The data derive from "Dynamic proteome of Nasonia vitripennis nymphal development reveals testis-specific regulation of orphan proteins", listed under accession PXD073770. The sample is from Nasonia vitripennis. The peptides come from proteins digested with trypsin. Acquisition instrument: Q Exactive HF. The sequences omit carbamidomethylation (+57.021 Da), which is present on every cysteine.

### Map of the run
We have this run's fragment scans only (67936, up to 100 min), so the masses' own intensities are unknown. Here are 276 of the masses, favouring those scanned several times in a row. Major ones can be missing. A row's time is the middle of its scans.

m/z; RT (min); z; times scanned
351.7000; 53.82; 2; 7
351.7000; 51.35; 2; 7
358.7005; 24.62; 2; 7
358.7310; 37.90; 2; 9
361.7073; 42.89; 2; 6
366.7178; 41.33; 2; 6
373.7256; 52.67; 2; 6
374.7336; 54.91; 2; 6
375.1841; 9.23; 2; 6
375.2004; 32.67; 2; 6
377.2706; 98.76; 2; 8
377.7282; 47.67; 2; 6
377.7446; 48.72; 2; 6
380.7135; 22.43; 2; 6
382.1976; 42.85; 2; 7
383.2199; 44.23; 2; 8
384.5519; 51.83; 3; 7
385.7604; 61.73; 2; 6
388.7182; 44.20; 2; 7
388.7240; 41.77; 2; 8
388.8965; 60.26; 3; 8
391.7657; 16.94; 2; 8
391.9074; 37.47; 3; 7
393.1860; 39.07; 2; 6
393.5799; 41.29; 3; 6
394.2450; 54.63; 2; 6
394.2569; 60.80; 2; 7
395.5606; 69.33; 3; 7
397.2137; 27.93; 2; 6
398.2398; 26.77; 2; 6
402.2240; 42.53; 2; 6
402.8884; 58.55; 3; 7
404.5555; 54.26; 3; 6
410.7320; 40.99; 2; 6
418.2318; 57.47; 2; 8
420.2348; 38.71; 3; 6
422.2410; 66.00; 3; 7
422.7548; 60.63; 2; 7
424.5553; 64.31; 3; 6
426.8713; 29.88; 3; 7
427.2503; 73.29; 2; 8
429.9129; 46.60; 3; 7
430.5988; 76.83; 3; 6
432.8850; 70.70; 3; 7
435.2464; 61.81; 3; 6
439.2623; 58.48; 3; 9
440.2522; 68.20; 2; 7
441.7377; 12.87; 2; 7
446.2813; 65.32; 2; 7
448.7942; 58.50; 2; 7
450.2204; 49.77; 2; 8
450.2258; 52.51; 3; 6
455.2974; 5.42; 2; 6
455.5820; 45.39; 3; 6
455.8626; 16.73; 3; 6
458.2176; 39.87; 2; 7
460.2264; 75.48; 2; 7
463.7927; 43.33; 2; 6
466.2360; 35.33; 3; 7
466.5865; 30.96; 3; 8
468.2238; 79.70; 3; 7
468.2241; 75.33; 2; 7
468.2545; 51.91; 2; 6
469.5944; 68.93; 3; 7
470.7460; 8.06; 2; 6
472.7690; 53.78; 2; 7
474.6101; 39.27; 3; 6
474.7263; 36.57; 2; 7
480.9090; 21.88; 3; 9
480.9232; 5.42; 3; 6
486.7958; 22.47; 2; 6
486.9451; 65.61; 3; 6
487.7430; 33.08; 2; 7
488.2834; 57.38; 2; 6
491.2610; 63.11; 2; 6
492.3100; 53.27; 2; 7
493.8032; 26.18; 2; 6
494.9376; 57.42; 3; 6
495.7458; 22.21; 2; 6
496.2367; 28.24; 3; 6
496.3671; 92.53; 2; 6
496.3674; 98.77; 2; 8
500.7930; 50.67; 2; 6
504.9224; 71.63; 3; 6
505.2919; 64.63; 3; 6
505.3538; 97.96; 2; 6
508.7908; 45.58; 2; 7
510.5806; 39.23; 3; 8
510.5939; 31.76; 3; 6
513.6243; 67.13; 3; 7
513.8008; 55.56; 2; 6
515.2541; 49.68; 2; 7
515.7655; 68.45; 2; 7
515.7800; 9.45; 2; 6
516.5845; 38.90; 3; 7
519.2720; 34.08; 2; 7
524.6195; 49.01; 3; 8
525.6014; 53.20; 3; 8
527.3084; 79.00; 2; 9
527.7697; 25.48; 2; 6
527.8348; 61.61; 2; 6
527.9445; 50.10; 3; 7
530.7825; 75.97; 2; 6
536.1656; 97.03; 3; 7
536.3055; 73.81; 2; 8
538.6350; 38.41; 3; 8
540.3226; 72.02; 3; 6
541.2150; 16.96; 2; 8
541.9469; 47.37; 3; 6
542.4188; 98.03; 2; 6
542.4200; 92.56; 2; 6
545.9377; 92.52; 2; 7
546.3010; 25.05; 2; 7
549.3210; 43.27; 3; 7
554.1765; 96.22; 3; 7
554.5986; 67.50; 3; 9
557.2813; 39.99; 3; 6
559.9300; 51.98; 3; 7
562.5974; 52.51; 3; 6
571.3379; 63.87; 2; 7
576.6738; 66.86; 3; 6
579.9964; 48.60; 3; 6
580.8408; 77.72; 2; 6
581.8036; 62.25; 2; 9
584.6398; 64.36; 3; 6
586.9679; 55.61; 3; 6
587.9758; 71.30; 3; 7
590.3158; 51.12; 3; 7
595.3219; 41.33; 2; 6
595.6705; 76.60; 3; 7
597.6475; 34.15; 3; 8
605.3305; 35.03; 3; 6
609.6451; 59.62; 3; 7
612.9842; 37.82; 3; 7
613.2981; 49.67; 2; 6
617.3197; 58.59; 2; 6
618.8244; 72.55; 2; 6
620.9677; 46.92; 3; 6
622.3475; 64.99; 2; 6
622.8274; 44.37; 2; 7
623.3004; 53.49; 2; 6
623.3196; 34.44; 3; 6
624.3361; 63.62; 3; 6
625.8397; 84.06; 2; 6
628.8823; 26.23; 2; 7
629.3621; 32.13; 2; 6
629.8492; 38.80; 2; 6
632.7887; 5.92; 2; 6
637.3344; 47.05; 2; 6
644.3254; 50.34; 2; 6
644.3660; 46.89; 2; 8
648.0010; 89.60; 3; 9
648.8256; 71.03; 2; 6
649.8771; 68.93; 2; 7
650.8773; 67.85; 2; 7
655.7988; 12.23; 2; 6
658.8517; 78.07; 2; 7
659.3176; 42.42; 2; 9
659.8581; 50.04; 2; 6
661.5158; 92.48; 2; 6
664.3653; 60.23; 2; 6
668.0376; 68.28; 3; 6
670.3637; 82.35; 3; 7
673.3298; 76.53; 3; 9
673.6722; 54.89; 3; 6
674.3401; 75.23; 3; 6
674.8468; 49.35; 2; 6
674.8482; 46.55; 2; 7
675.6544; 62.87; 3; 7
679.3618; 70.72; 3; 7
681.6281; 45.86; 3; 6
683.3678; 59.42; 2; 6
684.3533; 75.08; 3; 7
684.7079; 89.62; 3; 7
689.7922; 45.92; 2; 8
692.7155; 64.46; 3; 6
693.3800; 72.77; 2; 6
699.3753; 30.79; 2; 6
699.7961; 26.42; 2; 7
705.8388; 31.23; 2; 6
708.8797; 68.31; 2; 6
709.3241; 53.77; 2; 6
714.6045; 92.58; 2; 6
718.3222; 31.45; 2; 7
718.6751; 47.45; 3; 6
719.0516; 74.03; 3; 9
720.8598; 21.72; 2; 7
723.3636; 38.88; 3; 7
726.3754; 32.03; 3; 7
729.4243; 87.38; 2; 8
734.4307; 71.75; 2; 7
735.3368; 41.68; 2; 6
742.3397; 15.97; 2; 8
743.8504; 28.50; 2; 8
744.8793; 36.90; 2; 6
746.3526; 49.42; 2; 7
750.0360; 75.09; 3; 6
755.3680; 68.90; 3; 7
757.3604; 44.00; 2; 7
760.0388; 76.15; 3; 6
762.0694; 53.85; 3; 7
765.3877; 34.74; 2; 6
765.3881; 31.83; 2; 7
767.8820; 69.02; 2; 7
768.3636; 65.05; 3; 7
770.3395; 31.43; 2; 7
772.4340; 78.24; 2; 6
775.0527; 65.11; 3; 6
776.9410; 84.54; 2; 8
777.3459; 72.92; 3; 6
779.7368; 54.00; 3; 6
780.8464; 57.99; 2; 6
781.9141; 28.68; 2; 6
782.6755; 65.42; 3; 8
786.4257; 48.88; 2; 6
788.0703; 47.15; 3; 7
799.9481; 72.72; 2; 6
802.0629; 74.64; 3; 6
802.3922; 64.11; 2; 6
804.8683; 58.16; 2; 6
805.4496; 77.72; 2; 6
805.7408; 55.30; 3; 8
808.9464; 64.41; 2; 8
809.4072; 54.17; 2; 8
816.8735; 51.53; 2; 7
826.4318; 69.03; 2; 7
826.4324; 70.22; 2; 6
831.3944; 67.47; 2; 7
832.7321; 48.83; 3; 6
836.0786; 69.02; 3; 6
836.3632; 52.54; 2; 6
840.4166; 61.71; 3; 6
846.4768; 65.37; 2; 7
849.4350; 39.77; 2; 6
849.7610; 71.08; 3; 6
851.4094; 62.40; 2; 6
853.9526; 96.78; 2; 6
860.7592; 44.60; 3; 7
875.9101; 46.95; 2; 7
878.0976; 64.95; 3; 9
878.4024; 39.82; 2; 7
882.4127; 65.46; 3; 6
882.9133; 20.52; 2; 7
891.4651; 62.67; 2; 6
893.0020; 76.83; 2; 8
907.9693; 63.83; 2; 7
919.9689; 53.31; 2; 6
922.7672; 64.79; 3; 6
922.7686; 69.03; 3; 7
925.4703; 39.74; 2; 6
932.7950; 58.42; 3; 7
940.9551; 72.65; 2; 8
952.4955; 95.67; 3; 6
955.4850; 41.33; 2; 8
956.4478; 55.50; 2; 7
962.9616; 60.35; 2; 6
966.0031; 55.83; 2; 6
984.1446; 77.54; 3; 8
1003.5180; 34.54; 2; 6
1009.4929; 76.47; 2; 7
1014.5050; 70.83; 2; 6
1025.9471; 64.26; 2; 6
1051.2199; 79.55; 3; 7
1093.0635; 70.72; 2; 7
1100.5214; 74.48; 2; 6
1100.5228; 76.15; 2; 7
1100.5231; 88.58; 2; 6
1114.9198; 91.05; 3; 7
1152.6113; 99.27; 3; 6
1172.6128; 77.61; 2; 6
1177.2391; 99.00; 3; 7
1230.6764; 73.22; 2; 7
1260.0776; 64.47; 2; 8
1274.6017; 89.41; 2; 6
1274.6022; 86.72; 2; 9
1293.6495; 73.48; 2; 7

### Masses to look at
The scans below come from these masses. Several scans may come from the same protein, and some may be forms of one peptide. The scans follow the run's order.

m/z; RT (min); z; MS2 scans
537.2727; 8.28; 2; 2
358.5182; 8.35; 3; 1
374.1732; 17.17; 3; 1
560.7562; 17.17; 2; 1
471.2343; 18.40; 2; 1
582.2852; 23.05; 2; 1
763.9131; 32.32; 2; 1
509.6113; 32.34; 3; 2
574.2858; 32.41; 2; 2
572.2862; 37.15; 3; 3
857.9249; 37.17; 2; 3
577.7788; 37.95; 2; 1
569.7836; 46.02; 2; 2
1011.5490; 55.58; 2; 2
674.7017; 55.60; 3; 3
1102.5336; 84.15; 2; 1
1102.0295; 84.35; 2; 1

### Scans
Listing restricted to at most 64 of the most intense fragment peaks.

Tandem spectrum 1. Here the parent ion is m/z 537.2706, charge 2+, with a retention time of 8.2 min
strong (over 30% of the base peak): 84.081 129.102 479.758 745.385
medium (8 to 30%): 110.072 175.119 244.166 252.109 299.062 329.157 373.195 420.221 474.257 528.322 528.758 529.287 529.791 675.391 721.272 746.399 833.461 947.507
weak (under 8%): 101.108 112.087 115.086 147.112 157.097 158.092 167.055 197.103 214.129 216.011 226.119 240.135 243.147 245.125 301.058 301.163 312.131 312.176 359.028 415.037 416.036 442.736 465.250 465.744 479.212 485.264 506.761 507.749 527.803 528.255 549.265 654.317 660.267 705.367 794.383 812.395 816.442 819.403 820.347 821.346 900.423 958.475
ID: DGRPVEASSR
Probability: 99%
Protein: Titin (A0A7M7QQV0)
Labelled peaks: 112.087: imm. R-NH3, 158.092: y1-NH3, 175.119: y1, 214.129: int(GR), 245.125: y2-NH3, 301.163: a3, 312.131: b3-NH3, 329.157: b3, 373.195: y7^2, 420.221: y4, 442.736: y8-NH3^2, 479.758: y9^2, 528.758: precursor-NH3^2, 549.265: y5, 654.317: b6, 745.385: y7, 794.383: b8-H2O, 812.395: b8

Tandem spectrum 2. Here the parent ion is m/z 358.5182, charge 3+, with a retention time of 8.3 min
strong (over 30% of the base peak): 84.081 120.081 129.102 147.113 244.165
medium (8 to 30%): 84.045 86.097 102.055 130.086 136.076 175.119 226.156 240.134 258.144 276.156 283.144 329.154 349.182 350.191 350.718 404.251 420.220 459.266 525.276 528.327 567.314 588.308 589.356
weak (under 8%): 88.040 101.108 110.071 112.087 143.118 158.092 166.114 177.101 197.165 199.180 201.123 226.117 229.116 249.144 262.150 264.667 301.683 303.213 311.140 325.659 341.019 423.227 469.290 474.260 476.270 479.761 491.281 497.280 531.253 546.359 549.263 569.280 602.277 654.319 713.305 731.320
The same neutral mass as scan 1, in a different charge state and at about the same time. The peaks in common include that scan's b3, b6, y1, y4, y5 and y9^2.
ID: DGRPVEASSR
Probability: 90%
Protein: Titin (A0A7M7QQV0)
Labelled peaks: 84.045: imm. E-H2O, 88.040: a1, 102.055: imm. E, 112.087: imm. R-NH3, 158.092: y1-NH3, 175.119: y1, 262.150: y2, 329.154: b3, 349.182: y3, 420.220: y4, 479.761: y9^2, 497.280: a5, 525.276: b5, 531.253: y5-H2O, 549.263: y5, 654.319: b6

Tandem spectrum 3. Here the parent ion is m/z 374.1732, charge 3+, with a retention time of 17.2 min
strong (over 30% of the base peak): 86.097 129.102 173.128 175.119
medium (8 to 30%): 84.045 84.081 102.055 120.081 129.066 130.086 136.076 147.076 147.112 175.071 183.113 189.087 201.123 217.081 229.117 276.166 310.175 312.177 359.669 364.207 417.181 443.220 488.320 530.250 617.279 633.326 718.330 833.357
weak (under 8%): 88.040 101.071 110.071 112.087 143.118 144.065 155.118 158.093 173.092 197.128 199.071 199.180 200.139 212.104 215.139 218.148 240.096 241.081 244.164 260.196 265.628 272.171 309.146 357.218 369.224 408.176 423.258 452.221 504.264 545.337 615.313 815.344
ID: SSIDTSSMHR
Probability: 99%
Protein: Titin (A0A7M7QQV0)
Labelled peaks: 86.097: imm. L/I, 88.040: imm. D, 110.071: imm. H, 112.087: imm. R-NH3, 147.076: a2, 158.093: y1-NH3, 173.128: int(SI-CO), 175.071: b2, 175.119: y1, 183.113: int(SI-H2O), 189.087: int(TS), 199.071: int(DT-H2O), 201.123: int(SI), 217.081: int(DT), 229.117: int(ID), 265.628: y4^2, 309.146: y5^2, 312.177: y2, 359.669: y6^2, 408.176: y7-H2O^2, 417.181: y7^2, 443.220: y3, 530.250: y4, 617.279: y5, 718.330: y6, 815.344: y7-H2O, 833.357: y7

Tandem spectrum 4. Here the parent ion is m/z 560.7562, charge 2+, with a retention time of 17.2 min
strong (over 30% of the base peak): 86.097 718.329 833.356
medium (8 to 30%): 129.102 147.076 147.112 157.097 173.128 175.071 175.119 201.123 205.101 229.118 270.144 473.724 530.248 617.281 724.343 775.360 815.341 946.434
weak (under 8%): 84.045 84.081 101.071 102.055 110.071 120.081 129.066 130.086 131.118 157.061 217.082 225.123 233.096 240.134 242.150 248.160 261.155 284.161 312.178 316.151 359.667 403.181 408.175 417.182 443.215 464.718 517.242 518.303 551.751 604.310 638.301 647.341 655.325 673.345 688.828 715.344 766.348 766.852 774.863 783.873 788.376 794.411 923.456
The same neutral mass as scan 3, at another charge and at about the same time. Recurring here: that scan's y2, y3, y4, y5, y6, y6^2, y7 and y7^2.
ID: SSIDTSSMHR
Probability: 99%
Protein: Titin (A0A7M7QQV0)
Labelled peaks: 86.097: imm. L/I, 110.071: imm. H, 147.076: a2, 157.061: b2-H2O, 173.128: int(SI-CO), 175.071: b2, 175.119: y1, 201.123: int(SI), 217.082: int(DT), 229.118: int(ID), 270.144: b3-H2O, 312.178: y2, 316.151: int(SID), 359.667: y6^2, 403.181: b4, 408.175: y7-H2O^2, 417.182: y7^2, 443.215: y3, 464.718: y8-H2O^2, 473.724: y8^2, 517.242: y9^2, 530.248: y4, 551.751: precursor-H2O^2, 617.281: y5, 718.329: y6, 815.341: y7-H2O, 833.356: y7, 946.434: y8
Probable second peptide in the scan: IQEKEEEFENTRK (3+, m/z 560.61): 147.112: y1, 242.150: b2, 518.303: y4, 647.341: y5, 794.411: y6, 923.456: y7

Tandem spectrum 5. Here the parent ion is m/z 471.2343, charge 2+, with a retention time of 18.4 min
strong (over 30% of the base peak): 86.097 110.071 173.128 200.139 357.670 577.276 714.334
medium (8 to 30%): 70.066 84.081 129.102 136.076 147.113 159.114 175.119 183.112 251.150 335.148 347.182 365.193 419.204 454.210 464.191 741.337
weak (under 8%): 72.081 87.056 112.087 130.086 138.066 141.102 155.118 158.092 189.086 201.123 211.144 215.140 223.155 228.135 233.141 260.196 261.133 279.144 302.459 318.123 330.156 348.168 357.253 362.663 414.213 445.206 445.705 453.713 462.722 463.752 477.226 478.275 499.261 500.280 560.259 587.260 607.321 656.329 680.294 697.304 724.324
ID: NIHLECR
Probability: 99%
Protein: Titin (A0A7M7QQV0)
Labelled peaks: 86.097: imm. L/I, 87.056: a1, 110.071: imm. H, 112.087: imm. R-NH3, 158.092: y1-NH3, 175.119: y1, 200.139: a2, 223.155: int(IH-CO), 228.135: b2, 251.150: int(IH), 318.123: y2-NH3, 335.148: y2, 347.182: b3-H2O, 348.168: b3-NH3, 357.670: y5^2, 365.193: b3, 414.213: y6^2, 462.722: precursor-NH3^2, 464.191: y3, 478.275: b4, 577.276: y4, 607.321: b5, 697.304: y5-NH3, 714.334: y5

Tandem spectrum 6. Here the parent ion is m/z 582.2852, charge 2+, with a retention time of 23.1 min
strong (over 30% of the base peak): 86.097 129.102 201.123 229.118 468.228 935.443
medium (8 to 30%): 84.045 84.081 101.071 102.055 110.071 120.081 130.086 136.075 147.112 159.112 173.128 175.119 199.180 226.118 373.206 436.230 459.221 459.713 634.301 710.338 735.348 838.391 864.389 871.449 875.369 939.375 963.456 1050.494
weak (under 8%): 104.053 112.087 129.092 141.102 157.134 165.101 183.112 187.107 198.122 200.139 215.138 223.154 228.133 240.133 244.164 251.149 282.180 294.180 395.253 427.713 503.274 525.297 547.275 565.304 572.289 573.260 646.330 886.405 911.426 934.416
ID: VEPQSDLTM(ox)K
Probability: 90%
Protein: Titin (A0A7M7QQV0)
Labelled peaks: 84.045: imm. E-H2O, 84.081: imm. K-NH3, 86.097: imm. L/I, 101.071: imm. Q, 102.055: imm. E, 104.053: imm. M, 129.102: y1-H2O, 130.086: y1-NH3, 147.112: y1, 198.122: int(PQ-CO), 201.123: a2, 215.138: int(LT), 226.118: int(PQ), 229.118: b2, 436.230: y8-CH4SO^2, 459.221: y8-H2O^2, 459.713: y8-NH3^2, 468.228: y8^2, 710.338: y6, 838.391: y7, 871.449: y8-CH4SO, 935.443: y8

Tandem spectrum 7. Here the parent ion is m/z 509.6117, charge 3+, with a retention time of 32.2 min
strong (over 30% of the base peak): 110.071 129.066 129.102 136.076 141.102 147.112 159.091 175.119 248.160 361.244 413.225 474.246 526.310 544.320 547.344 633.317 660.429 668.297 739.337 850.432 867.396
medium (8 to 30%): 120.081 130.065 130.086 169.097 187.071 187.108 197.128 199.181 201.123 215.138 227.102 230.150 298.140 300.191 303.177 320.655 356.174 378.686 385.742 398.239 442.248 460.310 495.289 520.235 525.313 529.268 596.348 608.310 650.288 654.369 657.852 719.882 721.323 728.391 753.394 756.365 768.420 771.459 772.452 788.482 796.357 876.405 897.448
ID: AGEAHTTAQLSVITK
Probability: 99%
Protein: Titin (A0A7M7QQV0)
Labelled peaks: 110.071: imm. H, 129.066: b2, 129.102: y1-H2O, 130.086: y1-NH3, 147.112: y1, 169.097: int(SV-H2O), 187.071: int(GE), 187.108: int(SV), 197.128: int(IT-H2O), 201.123: int(LS), 215.138: int(IT), 230.150: y2-H2O, 248.160: y2, 300.191: int(LSV), 361.244: y3, 385.742: y7-H2O^2, 460.310: y4, 547.344: y5, 650.288: b7-H2O, 660.429: y6, 668.297: b7, 719.882: y14-NH3^2, 721.323: b8-H2O, 728.391: y14^2, 739.337: b8, 771.459: y7-NH3, 788.482: y7, 867.396: b9
Probable second peptide in the scan: RANALQNELEESR (3+, m/z 510.59): 175.119: y1, 413.225: b4, 520.235: y4, 526.310: b5, 633.317: y5, 654.369: b6, 876.405: y7, 897.448: b8

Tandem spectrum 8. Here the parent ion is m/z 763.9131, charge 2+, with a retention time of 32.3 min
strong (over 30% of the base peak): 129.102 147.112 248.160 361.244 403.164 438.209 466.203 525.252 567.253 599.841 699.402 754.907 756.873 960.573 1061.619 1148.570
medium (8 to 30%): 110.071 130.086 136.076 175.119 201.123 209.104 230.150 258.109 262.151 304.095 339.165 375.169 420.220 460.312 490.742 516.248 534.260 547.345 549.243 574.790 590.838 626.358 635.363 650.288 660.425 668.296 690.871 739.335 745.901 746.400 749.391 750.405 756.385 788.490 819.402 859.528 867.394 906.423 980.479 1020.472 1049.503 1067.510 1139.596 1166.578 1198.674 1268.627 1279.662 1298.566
The same neutral mass as scan 7, in a different charge state and at about the same time. The peaks in common include that scan's b9, y1, y2, y3, y4, y5, y6 and y7.
ID: AGEAHTTAQLSVITK
Probability: 99%
Protein: Titin (A0A7M7QQV0)
Labelled peaks: 110.071: imm. H, 129.102: y1-H2O, 130.086: y1-NH3, 147.112: y1, 201.123: int(LS), 209.104: int(AH), 230.150: y2-H2O, 248.160: y2, 258.109: b3, 361.244: y3, 438.209: a5, 460.312: y4, 466.203: b5, 490.742: b10^2, 525.252: b11-H2O^2, 534.260: b11^2, 547.345: y5, 549.243: b6-H2O, 567.253: b6, 574.790: b12-H2O^2, 590.838: y11-H2O^2, 599.841: y11^2, 626.358: y12-H2O^2, 635.363: y12^2, 650.288: b7-H2O, 660.425: y6, 668.296: b7, 739.335: b8, 754.907: precursor-H2O^2, 788.490: y7, 859.528: y8, 867.394: b9, 960.573: y9, 980.479: b10, 1049.503: b11-H2O, 1061.619: y10, 1067.510: b11, 1148.570: b12-H2O, 1166.578: b12, 1198.674: y11, 1279.662: b13

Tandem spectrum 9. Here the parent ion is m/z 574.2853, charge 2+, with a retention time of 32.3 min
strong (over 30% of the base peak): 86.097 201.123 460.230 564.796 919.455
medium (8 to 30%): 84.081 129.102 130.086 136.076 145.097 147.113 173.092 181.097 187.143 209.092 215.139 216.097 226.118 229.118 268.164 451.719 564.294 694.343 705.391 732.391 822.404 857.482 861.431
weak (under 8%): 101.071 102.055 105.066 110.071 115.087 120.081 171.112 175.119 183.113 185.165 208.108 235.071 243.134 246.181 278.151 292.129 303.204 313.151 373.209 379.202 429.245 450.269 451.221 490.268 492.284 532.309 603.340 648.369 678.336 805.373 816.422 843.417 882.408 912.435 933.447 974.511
Relative to scan 6, the neutral mass is about 16.00 Da lighter. The peaks in common include that scan's b2 and y1. Shifted by that mass, divided by the ion's charge: scan 6's y6 to 694.343, y7 to 822.404, y8 to 919.455, y8^2 to 460.230.
ID: VEPQSDLTMK
Probability: 99%
Protein: Titin (A0A7M7QQV0)
Labelled peaks: 84.081: imm. K-NH3, 86.097: imm. L/I, 101.071: imm. Q, 102.055: imm. E, 129.102: y1-H2O, 130.086: y1-NH3, 147.113: y1, 187.143: int(LT-CO), 201.123: a2, 215.139: int(LT), 216.097: int(QS), 229.118: b2, 278.151: y2, 379.202: y3, 451.221: y8-H2O^2, 451.719: y8-NH3^2, 460.230: y8^2, 492.284: y4, 694.343: y6, 805.373: y7-NH3, 822.404: y7, 919.455: y8
Probable second peptide in the scan: QPSQGPTFGVK (2+, m/z 573.30): 226.118: b2, 246.181: y2, 303.204: y3, 313.151: b3, 450.269: y4, 648.369: y6, 705.391: y7

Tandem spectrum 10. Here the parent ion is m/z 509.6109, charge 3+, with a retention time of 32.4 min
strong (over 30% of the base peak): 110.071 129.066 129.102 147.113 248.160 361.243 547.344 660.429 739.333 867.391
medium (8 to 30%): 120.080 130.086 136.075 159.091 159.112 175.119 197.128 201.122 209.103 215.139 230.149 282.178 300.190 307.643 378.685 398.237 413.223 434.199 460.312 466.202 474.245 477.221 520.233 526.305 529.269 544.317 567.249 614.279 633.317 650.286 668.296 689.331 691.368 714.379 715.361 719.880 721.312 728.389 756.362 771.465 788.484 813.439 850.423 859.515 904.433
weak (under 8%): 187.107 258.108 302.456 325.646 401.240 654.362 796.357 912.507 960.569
Same neutral mass as scan 8, in a different charge state and at about the same time. Recurring here: scan 8's y2, y3, y4, y5, y6, y7, y8 and y9.
ID: AGEAHTTAQLSVITK
Probability: 99%
Protein: Titin (A0A7M7QQV0)
Labelled peaks: 110.071: imm. H, 129.066: b2, 129.102: y1-H2O, 130.086: y1-NH3, 147.113: y1, 159.112: int(SV-CO), 187.107: int(SV), 197.128: int(IT-H2O), 201.122: int(LS), 209.103: int(AH), 215.139: int(IT), 230.149: y2-H2O, 248.160: y2, 258.108: b3, 282.178: int(LSV-H2O), 300.190: int(LSV), 325.646: b7-H2O^2, 361.243: y3, 401.240: int(SVIT), 434.199: b9^2, 460.312: y4, 466.202: b5, 547.344: y5, 567.249: b6, 650.286: b7-H2O, 660.429: y6, 668.296: b7, 691.368: y13-NH3^2, 719.880: y14-NH3^2, 728.389: y14^2, 739.333: b8, 771.465: y7-NH3, 788.484: y7, 859.515: y8, 867.391: b9, 960.569: y9
Probable second peptide in the scan: LRSELDVVHGNMR (3+, m/z 509.27): 175.119: y1, 477.221: y4, 614.279: y5, 714.379: b6, 813.439: b7, 912.507: b8

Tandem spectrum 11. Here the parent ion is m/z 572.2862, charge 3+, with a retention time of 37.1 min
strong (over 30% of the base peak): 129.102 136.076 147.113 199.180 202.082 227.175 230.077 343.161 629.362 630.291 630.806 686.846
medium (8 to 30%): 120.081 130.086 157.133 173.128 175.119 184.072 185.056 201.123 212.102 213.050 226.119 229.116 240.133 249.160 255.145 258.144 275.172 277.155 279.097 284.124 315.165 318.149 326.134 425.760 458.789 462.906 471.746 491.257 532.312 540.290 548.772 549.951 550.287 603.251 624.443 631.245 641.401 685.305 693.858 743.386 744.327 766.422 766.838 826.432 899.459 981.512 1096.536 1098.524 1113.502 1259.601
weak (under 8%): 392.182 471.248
ID: NDIIYDSQHPSGLQK
Probability: 99%
Protein: Titin (A0A7M7QQV0)
Labelled peaks: 129.102: y1-H2O, 130.086: y1-NH3, 136.076: imm. Y, 147.113: y1, 199.180: int(II-CO), 201.123: int(DI-CO), 202.082: a2, 213.050: b2-NH3, 227.175: int(II), 229.116: int(DI), 230.077: b2, 249.160: int(IY-CO), 258.144: y2-NH3, 275.172: y2, 277.155: int(IY), 279.097: int(YD), 315.165: a3, 326.134: b3-NH3, 343.161: b3, 392.182: int(IYD), 491.257: y9^2, 532.312: y5, 548.772: y10^2, 629.362: y6, 686.846: y12^2, 743.386: y13^2, 766.422: y7, 981.512: y9, 1096.536: y10, 1259.601: y11

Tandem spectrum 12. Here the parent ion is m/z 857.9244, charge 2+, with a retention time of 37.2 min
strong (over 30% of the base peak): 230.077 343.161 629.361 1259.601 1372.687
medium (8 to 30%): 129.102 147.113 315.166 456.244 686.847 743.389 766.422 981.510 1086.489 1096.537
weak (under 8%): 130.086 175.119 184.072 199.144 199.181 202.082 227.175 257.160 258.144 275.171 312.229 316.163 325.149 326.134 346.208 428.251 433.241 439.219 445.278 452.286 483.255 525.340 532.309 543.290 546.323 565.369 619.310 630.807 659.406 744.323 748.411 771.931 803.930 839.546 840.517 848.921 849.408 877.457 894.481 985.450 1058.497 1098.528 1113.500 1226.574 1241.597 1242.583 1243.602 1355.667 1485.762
Same neutral mass as scan 11, in a different charge state and at about the same time. The peaks in common include that scan's y5, y6, y7, y9, y10, y11, y12^2 and y13^2.
ID: NDIIYDSQHPSGLQK
Probability: 99%
Protein: Titin (A0A7M7QQV0)
Labelled peaks: 129.102: y1-H2O, 130.086: y1-NH3, 147.113: y1, 199.181: int(II-CO), 202.082: a2, 227.175: int(II), 230.077: b2, 257.160: y2-H2O, 258.144: y2-NH3, 275.171: y2, 315.166: a3, 325.149: b3-H2O, 326.134: b3-NH3, 343.161: b3, 428.251: y4-NH3, 439.219: b4-NH3, 445.278: y4, 456.244: b4, 483.255: int(PSGLQ), 532.309: y5, 619.310: b5, 629.361: y6, 686.847: y12^2, 743.389: y13^2, 748.411: y7-H2O, 766.422: y7, 848.921: precursor-H2O^2, 849.408: precursor-NH3^2, 877.457: y8-NH3, 894.481: y8, 981.510: y9, 1058.497: a9, 1086.489: b9, 1096.537: y10, 1241.597: y11-H2O, 1242.583: y11-NH3, 1259.601: y11, 1355.667: y12-NH3, 1372.687: y12, 1485.762: y13

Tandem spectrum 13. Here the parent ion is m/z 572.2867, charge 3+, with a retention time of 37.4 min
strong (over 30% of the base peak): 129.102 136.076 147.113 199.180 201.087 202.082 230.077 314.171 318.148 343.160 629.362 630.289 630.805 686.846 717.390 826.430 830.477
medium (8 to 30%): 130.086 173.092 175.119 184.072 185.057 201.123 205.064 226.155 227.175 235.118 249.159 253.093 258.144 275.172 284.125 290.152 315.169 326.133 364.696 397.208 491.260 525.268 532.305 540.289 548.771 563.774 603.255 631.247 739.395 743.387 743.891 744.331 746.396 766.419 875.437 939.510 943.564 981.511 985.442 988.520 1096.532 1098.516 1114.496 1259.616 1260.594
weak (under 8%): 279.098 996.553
The same precursor as scan 11 and at about the same time. Recurring here: that scan's y6, y7, y9, y9^2, y10, y10^2, y12^2 and y13^2.
ID: NDIIYDSQHPSGLQK
Probability: 99%
Protein: Titin (A0A7M7QQV0)
Labelled peaks: 129.102: y1-H2O, 130.086: y1-NH3, 136.076: imm. Y, 147.113: y1, 202.082: a2, 230.077: b2, 258.144: y2-NH3, 275.172: y2, 315.169: a3, 326.133: b3-NH3, 343.160: b3, 491.260: y9^2, 532.305: y5, 548.771: y10^2, 629.362: y6, 686.846: y12^2, 743.387: y13^2, 743.891: y13^2 isotope, 766.419: y7, 981.511: y9, 1096.532: y10

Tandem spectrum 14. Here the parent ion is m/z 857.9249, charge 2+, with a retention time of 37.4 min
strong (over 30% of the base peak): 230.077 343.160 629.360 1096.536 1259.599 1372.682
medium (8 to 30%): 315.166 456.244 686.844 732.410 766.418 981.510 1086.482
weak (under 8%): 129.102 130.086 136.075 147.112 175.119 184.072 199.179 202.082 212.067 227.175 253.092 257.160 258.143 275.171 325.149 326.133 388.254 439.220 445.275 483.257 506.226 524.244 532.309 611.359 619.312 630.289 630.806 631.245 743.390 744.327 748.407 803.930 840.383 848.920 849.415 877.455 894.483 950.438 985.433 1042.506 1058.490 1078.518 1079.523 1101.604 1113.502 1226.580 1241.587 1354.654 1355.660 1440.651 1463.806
Same precursor as scan 12 and at about the same time. The peaks in common include scan 12's y7, y8, y9, y10, y11, y12, y12^2 and y13^2.
ID: NDIIYDSQHPSGLQK
Probability: 99%
Protein: Titin (A0A7M7QQV0)
Labelled peaks: 129.102: y1-H2O, 130.086: y1-NH3, 136.075: imm. Y, 147.112: y1, 199.179: int(II-CO), 202.082: a2, 212.067: b2-H2O, 227.175: int(II), 230.077: b2, 257.160: y2-H2O, 258.143: y2-NH3, 275.171: y2, 315.166: a3, 325.149: b3-H2O, 326.133: b3-NH3, 343.160: b3, 388.254: y3, 439.220: b4-NH3, 445.275: y4, 456.244: b4, 483.257: int(PSGLQ), 532.309: y5, 619.312: b5, 629.360: y6, 686.844: y12^2, 743.390: y13^2, 748.407: y7-H2O, 766.418: y7, 848.920: precursor-H2O^2, 849.415: precursor-NH3^2, 877.455: y8-NH3, 894.483: y8, 981.510: y9, 1058.490: a9, 1078.518: y10-H2O, 1079.523: y10-H2O isotope, 1086.482: b9, 1096.536: y10, 1241.587: y11-H2O, 1259.599: y11, 1355.660: y12-NH3, 1372.682: y12

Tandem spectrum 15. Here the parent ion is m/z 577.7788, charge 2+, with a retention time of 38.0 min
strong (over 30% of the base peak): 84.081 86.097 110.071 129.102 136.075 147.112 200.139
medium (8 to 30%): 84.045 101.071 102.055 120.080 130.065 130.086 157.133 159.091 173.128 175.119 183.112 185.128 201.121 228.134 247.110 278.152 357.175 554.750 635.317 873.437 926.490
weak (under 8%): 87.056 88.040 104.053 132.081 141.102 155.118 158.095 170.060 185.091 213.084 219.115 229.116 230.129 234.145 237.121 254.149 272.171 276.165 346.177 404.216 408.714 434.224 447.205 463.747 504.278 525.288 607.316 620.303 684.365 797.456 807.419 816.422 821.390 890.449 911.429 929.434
ID: LSATM(ox)MVETR
Probability: 95%
Protein: Titin (A0A7M7QQV0)
Labelled peaks: 84.045: imm. E-H2O, 86.097: imm. L/I, 102.055: imm. E, 104.053: imm. M, 158.095: y1-NH3, 173.128: a2, 175.119: y1, 183.112: b2-H2O, 201.121: b2, 254.149: b3-H2O, 276.165: y2, 504.278: y4, 635.317: y5

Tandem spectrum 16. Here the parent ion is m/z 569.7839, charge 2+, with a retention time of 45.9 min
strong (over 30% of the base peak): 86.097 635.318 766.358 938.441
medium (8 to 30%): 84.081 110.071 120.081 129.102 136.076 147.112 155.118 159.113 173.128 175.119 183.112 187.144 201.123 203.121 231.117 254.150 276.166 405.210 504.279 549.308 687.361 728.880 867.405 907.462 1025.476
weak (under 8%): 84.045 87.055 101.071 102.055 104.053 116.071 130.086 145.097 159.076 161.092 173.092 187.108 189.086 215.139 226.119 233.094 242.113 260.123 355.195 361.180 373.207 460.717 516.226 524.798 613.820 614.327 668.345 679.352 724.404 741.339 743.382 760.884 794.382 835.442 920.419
Relative to scan 15, the neutral mass is about 15.99 Da lighter. The peaks in common include that scan's b2, y1, y2, y4 and y5.
ID: LSATMMVETR
Probability: 99%
Protein: Titin (A0A7M7QQV0)
Labelled peaks: 84.045: imm. E-H2O, 86.097: imm. L/I, 102.055: imm. E, 104.053: imm. M, 145.097: int(AT-CO), 159.076: int(SA), 173.092: int(AT), 173.128: a2, 175.119: y1, 183.112: b2-H2O, 201.123: b2, 203.121: int(MV-CO), 231.117: int(MV), 233.094: int(TM), 242.113: int(SAT-H2O), 254.150: b3-H2O, 260.123: int(SAT), 276.166: y2, 355.195: b4-H2O, 373.207: b4, 405.210: y3, 460.717: y8-H2O^2, 504.279: y4, 635.318: y5, 766.358: y6, 867.405: y7, 938.441: y8, 1025.476: y9

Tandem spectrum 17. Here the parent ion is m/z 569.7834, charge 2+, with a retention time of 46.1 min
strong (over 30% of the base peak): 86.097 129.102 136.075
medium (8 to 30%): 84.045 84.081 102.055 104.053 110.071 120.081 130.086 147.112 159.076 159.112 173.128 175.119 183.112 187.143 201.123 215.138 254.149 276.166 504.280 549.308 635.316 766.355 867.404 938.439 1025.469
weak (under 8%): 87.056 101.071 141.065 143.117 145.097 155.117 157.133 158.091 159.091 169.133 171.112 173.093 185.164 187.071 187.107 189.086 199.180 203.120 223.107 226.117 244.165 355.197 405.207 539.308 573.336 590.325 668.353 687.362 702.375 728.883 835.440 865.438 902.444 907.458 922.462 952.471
Same precursor as scan 16 and at about the same time. Shared peaks include that scan's y2, y3, y4, y5, y6, y7, y8 and y9.
ID: LSATMMVETR
Probability: 99%
Protein: Titin (A0A7M7QQV0)
Labelled peaks: 84.045: imm. E-H2O, 86.097: imm. L/I, 102.055: imm. E, 104.053: imm. M, 141.065: int(SA-H2O), 145.097: int(AT-CO), 158.091: y1-NH3, 159.076: int(SA), 173.093: int(AT), 173.128: a2, 175.119: y1, 183.112: b2-H2O, 201.123: b2, 244.165: a3, 254.149: b3-H2O, 276.166: y2, 355.197: b4-H2O, 405.207: y3, 504.280: y4, 635.316: y5, 766.355: y6, 867.404: y7, 938.439: y8, 1025.469: y9

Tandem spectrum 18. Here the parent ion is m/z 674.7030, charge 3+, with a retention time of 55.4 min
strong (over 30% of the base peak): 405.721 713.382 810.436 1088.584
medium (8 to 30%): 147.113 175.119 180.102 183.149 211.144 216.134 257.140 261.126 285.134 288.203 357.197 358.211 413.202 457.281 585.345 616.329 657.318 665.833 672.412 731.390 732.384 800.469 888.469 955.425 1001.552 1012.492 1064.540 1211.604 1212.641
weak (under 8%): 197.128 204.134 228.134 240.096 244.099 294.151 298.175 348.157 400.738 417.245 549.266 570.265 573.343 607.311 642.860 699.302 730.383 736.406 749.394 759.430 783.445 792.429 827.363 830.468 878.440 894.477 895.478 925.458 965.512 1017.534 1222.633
ID: SKPIFVQPLSDPPPVSEGK
Probability: 99%
Protein: Titin (A0A7M7QQV0)
Labelled peaks: 147.113: y1, 183.149: int(PI-CO), 197.128: int(PV), 204.134: y2, 211.144: int(PI), 216.134: b2, 228.134: int(VQ), 298.175: int(PLS), 357.197: y7^2, 358.211: int(PIF), 400.738: b7^2, 405.721: y8^2, 413.202: int(PLSD), 457.281: int(PIFV), 573.343: b5, 607.311: int(PLSDPP), 616.329: y6, 672.412: b6, 713.382: y7, 783.445: b7-NH3, 792.429: y8-H2O, 800.469: b7, 810.436: y8, 895.478: y17-NH3^2, 925.458: y9, 1012.492: y10, 1222.633: y12
Probable second peptide in the scan: GHVFEEQQVAGTPM(ox)FVVK (3+, m/z 673.67): 570.265: b5, 736.406: y6, 827.363: b7, 894.477: y8, 955.425: b8, 965.512: y9

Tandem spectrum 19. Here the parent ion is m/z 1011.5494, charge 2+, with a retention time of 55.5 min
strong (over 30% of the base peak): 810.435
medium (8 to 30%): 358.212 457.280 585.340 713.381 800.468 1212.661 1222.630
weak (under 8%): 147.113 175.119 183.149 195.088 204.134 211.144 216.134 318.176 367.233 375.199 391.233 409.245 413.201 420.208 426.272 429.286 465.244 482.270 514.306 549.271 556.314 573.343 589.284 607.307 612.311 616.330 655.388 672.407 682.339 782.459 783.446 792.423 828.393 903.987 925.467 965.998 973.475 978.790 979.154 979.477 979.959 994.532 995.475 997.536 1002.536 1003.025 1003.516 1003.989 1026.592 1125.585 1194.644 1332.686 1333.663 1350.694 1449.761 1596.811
The same neutral mass as scan 18, in a different charge state and at about the same time. The peaks in common include scan 18's b7, y1, y2, y6, y7, y8, y9 and y12.
ID: SKPIFVQPLSDPPPVSEGK
Probability: 99%
Protein: Titin (A0A7M7QQV0)
Labelled peaks: 147.113: y1, 183.149: int(PI-CO), 204.134: y2, 211.144: int(PI), 216.134: b2, 358.212: int(PIF), 375.199: int(FVQ), 391.233: int(PPPV), 409.245: b4-NH3, 413.201: int(PLSD), 420.208: y4, 426.272: b4, 457.280: int(PIFV), 556.314: b5-NH3, 573.343: b5, 585.340: int(PIFVQ), 607.307: int(PLSDPP), 616.330: y6, 655.388: b6-NH3, 672.407: b6, 713.381: y7, 782.459: b7-H2O, 783.446: b7-NH3, 792.423: y8-H2O, 800.468: b7, 810.435: y8, 903.987: y17^2, 925.467: y9, 995.475: y10-NH3, 1002.536: precursor-H2O^2, 1003.025: precursor-NH3^2, 1125.585: y11, 1194.644: b11-H2O, 1212.661: b11, 1222.630: y12, 1332.686: y13-H2O, 1333.663: y13-NH3, 1350.694: y13, 1449.761: y14, 1596.811: y15

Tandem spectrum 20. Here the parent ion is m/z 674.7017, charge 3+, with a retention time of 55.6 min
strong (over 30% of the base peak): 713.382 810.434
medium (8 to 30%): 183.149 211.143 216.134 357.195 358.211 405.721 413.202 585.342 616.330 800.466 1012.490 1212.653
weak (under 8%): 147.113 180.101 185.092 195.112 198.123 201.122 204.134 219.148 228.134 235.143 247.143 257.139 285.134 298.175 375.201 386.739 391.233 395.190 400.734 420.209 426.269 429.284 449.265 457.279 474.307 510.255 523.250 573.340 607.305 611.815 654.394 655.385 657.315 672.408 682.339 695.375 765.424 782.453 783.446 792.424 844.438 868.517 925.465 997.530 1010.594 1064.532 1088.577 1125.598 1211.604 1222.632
Same neutral mass as scan 19, in a different charge state and at about the same time. Shared peaks include that scan's y1, y2, y4, y6, y7, y8, y9 and y12.
ID: SKPIFVQPLSDPPPVSEGK
Probability: 99%
Protein: Titin (A0A7M7QQV0)
Labelled peaks: 147.113: y1, 183.149: int(PI-CO), 195.112: int(PP), 198.123: b2-H2O, 201.122: int(LS), 204.134: y2, 211.143: int(PI), 216.134: b2, 219.148: int(FV-CO), 228.134: int(VQ), 247.143: int(FV), 298.175: int(PLS), 357.195: y7^2, 358.211: int(PIF), 375.201: int(FVQ), 391.233: int(PPPV), 400.734: b7^2, 405.721: y8^2, 413.202: int(PLSD), 420.209: y4, 426.269: b4, 449.265: b8^2, 457.279: int(PIFV), 510.255: int(PLSDP), 573.340: b5, 585.342: int(PIFVQ), 607.305: int(PLSDPP), 611.815: y12^2, 616.330: y6, 654.394: b6-H2O, 655.385: b6-NH3, 672.408: b6, 695.375: y7-H2O, 713.382: y7, 782.453: b7-H2O, 783.446: b7-NH3, 792.424: y8-H2O, 800.466: b7, 810.434: y8, 925.465: y9, 1010.594: b9, 1012.490: y10, 1212.653: b11, 1222.632: y12

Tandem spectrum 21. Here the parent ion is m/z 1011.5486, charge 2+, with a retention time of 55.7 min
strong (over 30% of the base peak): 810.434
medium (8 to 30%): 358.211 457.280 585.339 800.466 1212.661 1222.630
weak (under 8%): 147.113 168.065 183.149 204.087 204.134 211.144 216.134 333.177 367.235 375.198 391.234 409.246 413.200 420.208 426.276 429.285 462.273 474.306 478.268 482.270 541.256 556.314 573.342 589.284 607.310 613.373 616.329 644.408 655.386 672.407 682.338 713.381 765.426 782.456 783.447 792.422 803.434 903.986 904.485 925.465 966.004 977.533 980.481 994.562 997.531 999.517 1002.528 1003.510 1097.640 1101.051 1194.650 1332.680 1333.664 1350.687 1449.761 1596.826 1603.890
Same neutral mass as scan 20, in a different charge state and at about the same time. Shared peaks include that scan's y1, y2, y4, y6, y7, y8, y9 and y12.
ID: SKPIFVQPLSDPPPVSEGK
Probability: 99%
Protein: Titin (A0A7M7QQV0)
Labelled peaks: 147.113: y1, 183.149: int(PI-CO), 204.134: y2, 211.144: int(PI), 216.134: b2, 333.177: y3, 358.211: int(PIF), 391.234: int(PPPV), 409.246: b4-NH3, 413.200: int(PLSD), 420.208: y4, 457.280: int(PIFV), 478.268: int(PPPVS), 556.314: b5-NH3, 573.342: b5, 585.339: int(PIFVQ), 607.310: int(PLSDPP), 616.329: y6, 644.408: a6, 655.386: b6-NH3, 672.407: b6, 713.381: y7, 782.456: b7-H2O, 792.422: y8-H2O, 800.466: b7, 810.434: y8, 903.986: y17^2, 904.485: y17^2 isotope, 925.465: y9, 1097.640: b10, 1194.650: b11-H2O, 1212.661: b11, 1222.630: y12, 1332.680: y13-H2O, 1333.664: y13-NH3, 1350.687: y13, 1449.761: y14, 1596.826: y15

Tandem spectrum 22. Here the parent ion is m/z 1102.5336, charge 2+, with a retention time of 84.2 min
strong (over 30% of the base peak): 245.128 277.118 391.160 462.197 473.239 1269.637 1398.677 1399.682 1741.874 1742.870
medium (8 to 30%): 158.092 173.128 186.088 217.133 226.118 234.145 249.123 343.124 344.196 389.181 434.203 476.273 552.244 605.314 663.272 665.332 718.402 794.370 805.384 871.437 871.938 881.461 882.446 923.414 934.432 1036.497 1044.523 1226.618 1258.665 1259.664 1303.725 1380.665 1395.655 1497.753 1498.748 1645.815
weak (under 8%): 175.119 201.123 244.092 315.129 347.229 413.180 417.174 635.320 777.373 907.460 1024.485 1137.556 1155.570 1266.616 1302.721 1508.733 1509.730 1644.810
ID: FENAPFVEPQYYIEEISK with an M+1 precursor
Probability: 99%
Protein: Titin (A0A7M7QQV0)
Labelled peaks: 158.092: int(NA-CO), 173.128: int(IS-CO), 186.088: int(NA), 201.123: int(IS), 217.133: int(PF-CO), 226.118: int(PQ), 234.145: y2, 244.092: int(EN), 245.128: int(PF), 249.123: a2, 277.118: b2, 315.129: int(ENA), 344.196: int(PFV), 347.229: y3, 389.181: int(PQY), 391.160: b3, 434.203: a4, 462.197: b4, 473.239: int(PFVE), 476.273: y4, 552.244: int(PQYY), 605.314: y5, 635.320: y10^2, 665.332: int(PQYYI), 718.402: y6, 794.370: int(PQYYIE), 805.384: b7, 871.437: y14^2, 871.938: y14^2 isotope, 881.461: y7, 934.432: b8, 1044.523: y8, 1269.637: y10, 1380.665: y11-H2O, 1398.677: y11, 1399.682: y11 isotope, 1497.753: y12, 1498.748: y12 isotope, 1644.810: y13, 1645.815: y13 isotope, 1741.874: y14, 1742.870: y14 isotope

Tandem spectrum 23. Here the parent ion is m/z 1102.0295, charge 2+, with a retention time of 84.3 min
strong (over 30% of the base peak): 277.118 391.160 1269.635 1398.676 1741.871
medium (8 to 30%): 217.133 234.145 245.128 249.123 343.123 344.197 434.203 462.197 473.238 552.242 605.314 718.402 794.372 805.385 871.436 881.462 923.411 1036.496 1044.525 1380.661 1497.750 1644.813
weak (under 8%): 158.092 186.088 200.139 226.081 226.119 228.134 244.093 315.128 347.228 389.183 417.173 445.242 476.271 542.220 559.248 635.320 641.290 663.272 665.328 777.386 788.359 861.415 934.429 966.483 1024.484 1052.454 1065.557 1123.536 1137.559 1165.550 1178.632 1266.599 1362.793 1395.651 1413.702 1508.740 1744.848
ID: FENAPFVEPQYYIEEISK
Probability: 99%
Protein: Titin (A0A7M7QQV0)
Labelled peaks: 158.092: int(NA-CO), 186.088: int(NA), 217.133: int(PF-CO), 226.081: int(EN-H2O), 226.119: int(PQ), 234.145: y2, 244.093: int(EN), 245.128: int(PF), 249.123: a2, 277.118: b2, 315.128: int(ENA), 344.197: int(PFV), 347.228: y3, 389.183: int(PQY), 391.160: b3, 434.203: a4, 462.197: b4, 473.238: int(PFVE), 476.271: y4, 542.220: b5-NH3, 552.242: int(PQYY), 559.248: b5, 605.314: y5, 635.320: y10^2, 665.328: int(PQYYI), 718.402: y6, 777.386: a7, 788.359: b7-NH3, 794.372: int(PQYYIE), 805.385: b7, 871.436: y14^2, 881.462: y7, 934.429: b8, 1044.525: y8, 1269.635: y10, 1380.661: y11-H2O, 1398.676: y11, 1497.750: y12, 1644.813: y13, 1741.871: y14

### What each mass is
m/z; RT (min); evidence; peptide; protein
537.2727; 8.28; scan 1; DGRPVEASSR; Titin (A0A7M7QQV0)
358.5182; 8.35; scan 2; DGRPVEASSR; Titin (A0A7M7QQV0)
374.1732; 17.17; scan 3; SSIDTSSMHR; Titin (A0A7M7QQV0)
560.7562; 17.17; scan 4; SSIDTSSMHR; Titin (A0A7M7QQV0)
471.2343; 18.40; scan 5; NIHLECR; Titin (A0A7M7QQV0)
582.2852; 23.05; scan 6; VEPQSDLTM(ox)K; Titin (A0A7M7QQV0)
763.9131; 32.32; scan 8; AGEAHTTAQLSVITK; Titin (A0A7M7QQV0)
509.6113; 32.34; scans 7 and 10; AGEAHTTAQLSVITK; Titin (A0A7M7QQV0)
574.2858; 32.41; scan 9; VEPQSDLTMK; Titin (A0A7M7QQV0)
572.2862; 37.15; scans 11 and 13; NDIIYDSQHPSGLQK; Titin (A0A7M7QQV0)
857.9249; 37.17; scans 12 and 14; NDIIYDSQHPSGLQK; Titin (A0A7M7QQV0)
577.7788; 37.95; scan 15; LSATM(ox)MVETR; Titin (A0A7M7QQV0)
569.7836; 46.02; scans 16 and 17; LSATMMVETR; Titin (A0A7M7QQV0)
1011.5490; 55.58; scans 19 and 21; SKPIFVQPLSDPPPVSEGK; Titin (A0A7M7QQV0)
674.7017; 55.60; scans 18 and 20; SKPIFVQPLSDPPPVSEGK; Titin (A0A7M7QQV0)
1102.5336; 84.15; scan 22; FENAPFVEPQYYIEEISK with an M+1 precursor; Titin (A0A7M7QQV0)
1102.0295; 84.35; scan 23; FENAPFVEPQYYIEEISK; Titin (A0A7M7QQV0)

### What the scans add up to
- Scans 1, 2, 3, 4, 5, 6, 7, 8, 9, 10, 11, 12, 13, 14, 15, 16, 17, 18, 19, 20, 21, 22 and 23: 9 peptides of Titin (A0A7M7QQV0). These scans cover residues 918-927, 960-989, 1037-1046, 1099-1118 and 1127-1170 of its 20151 residues.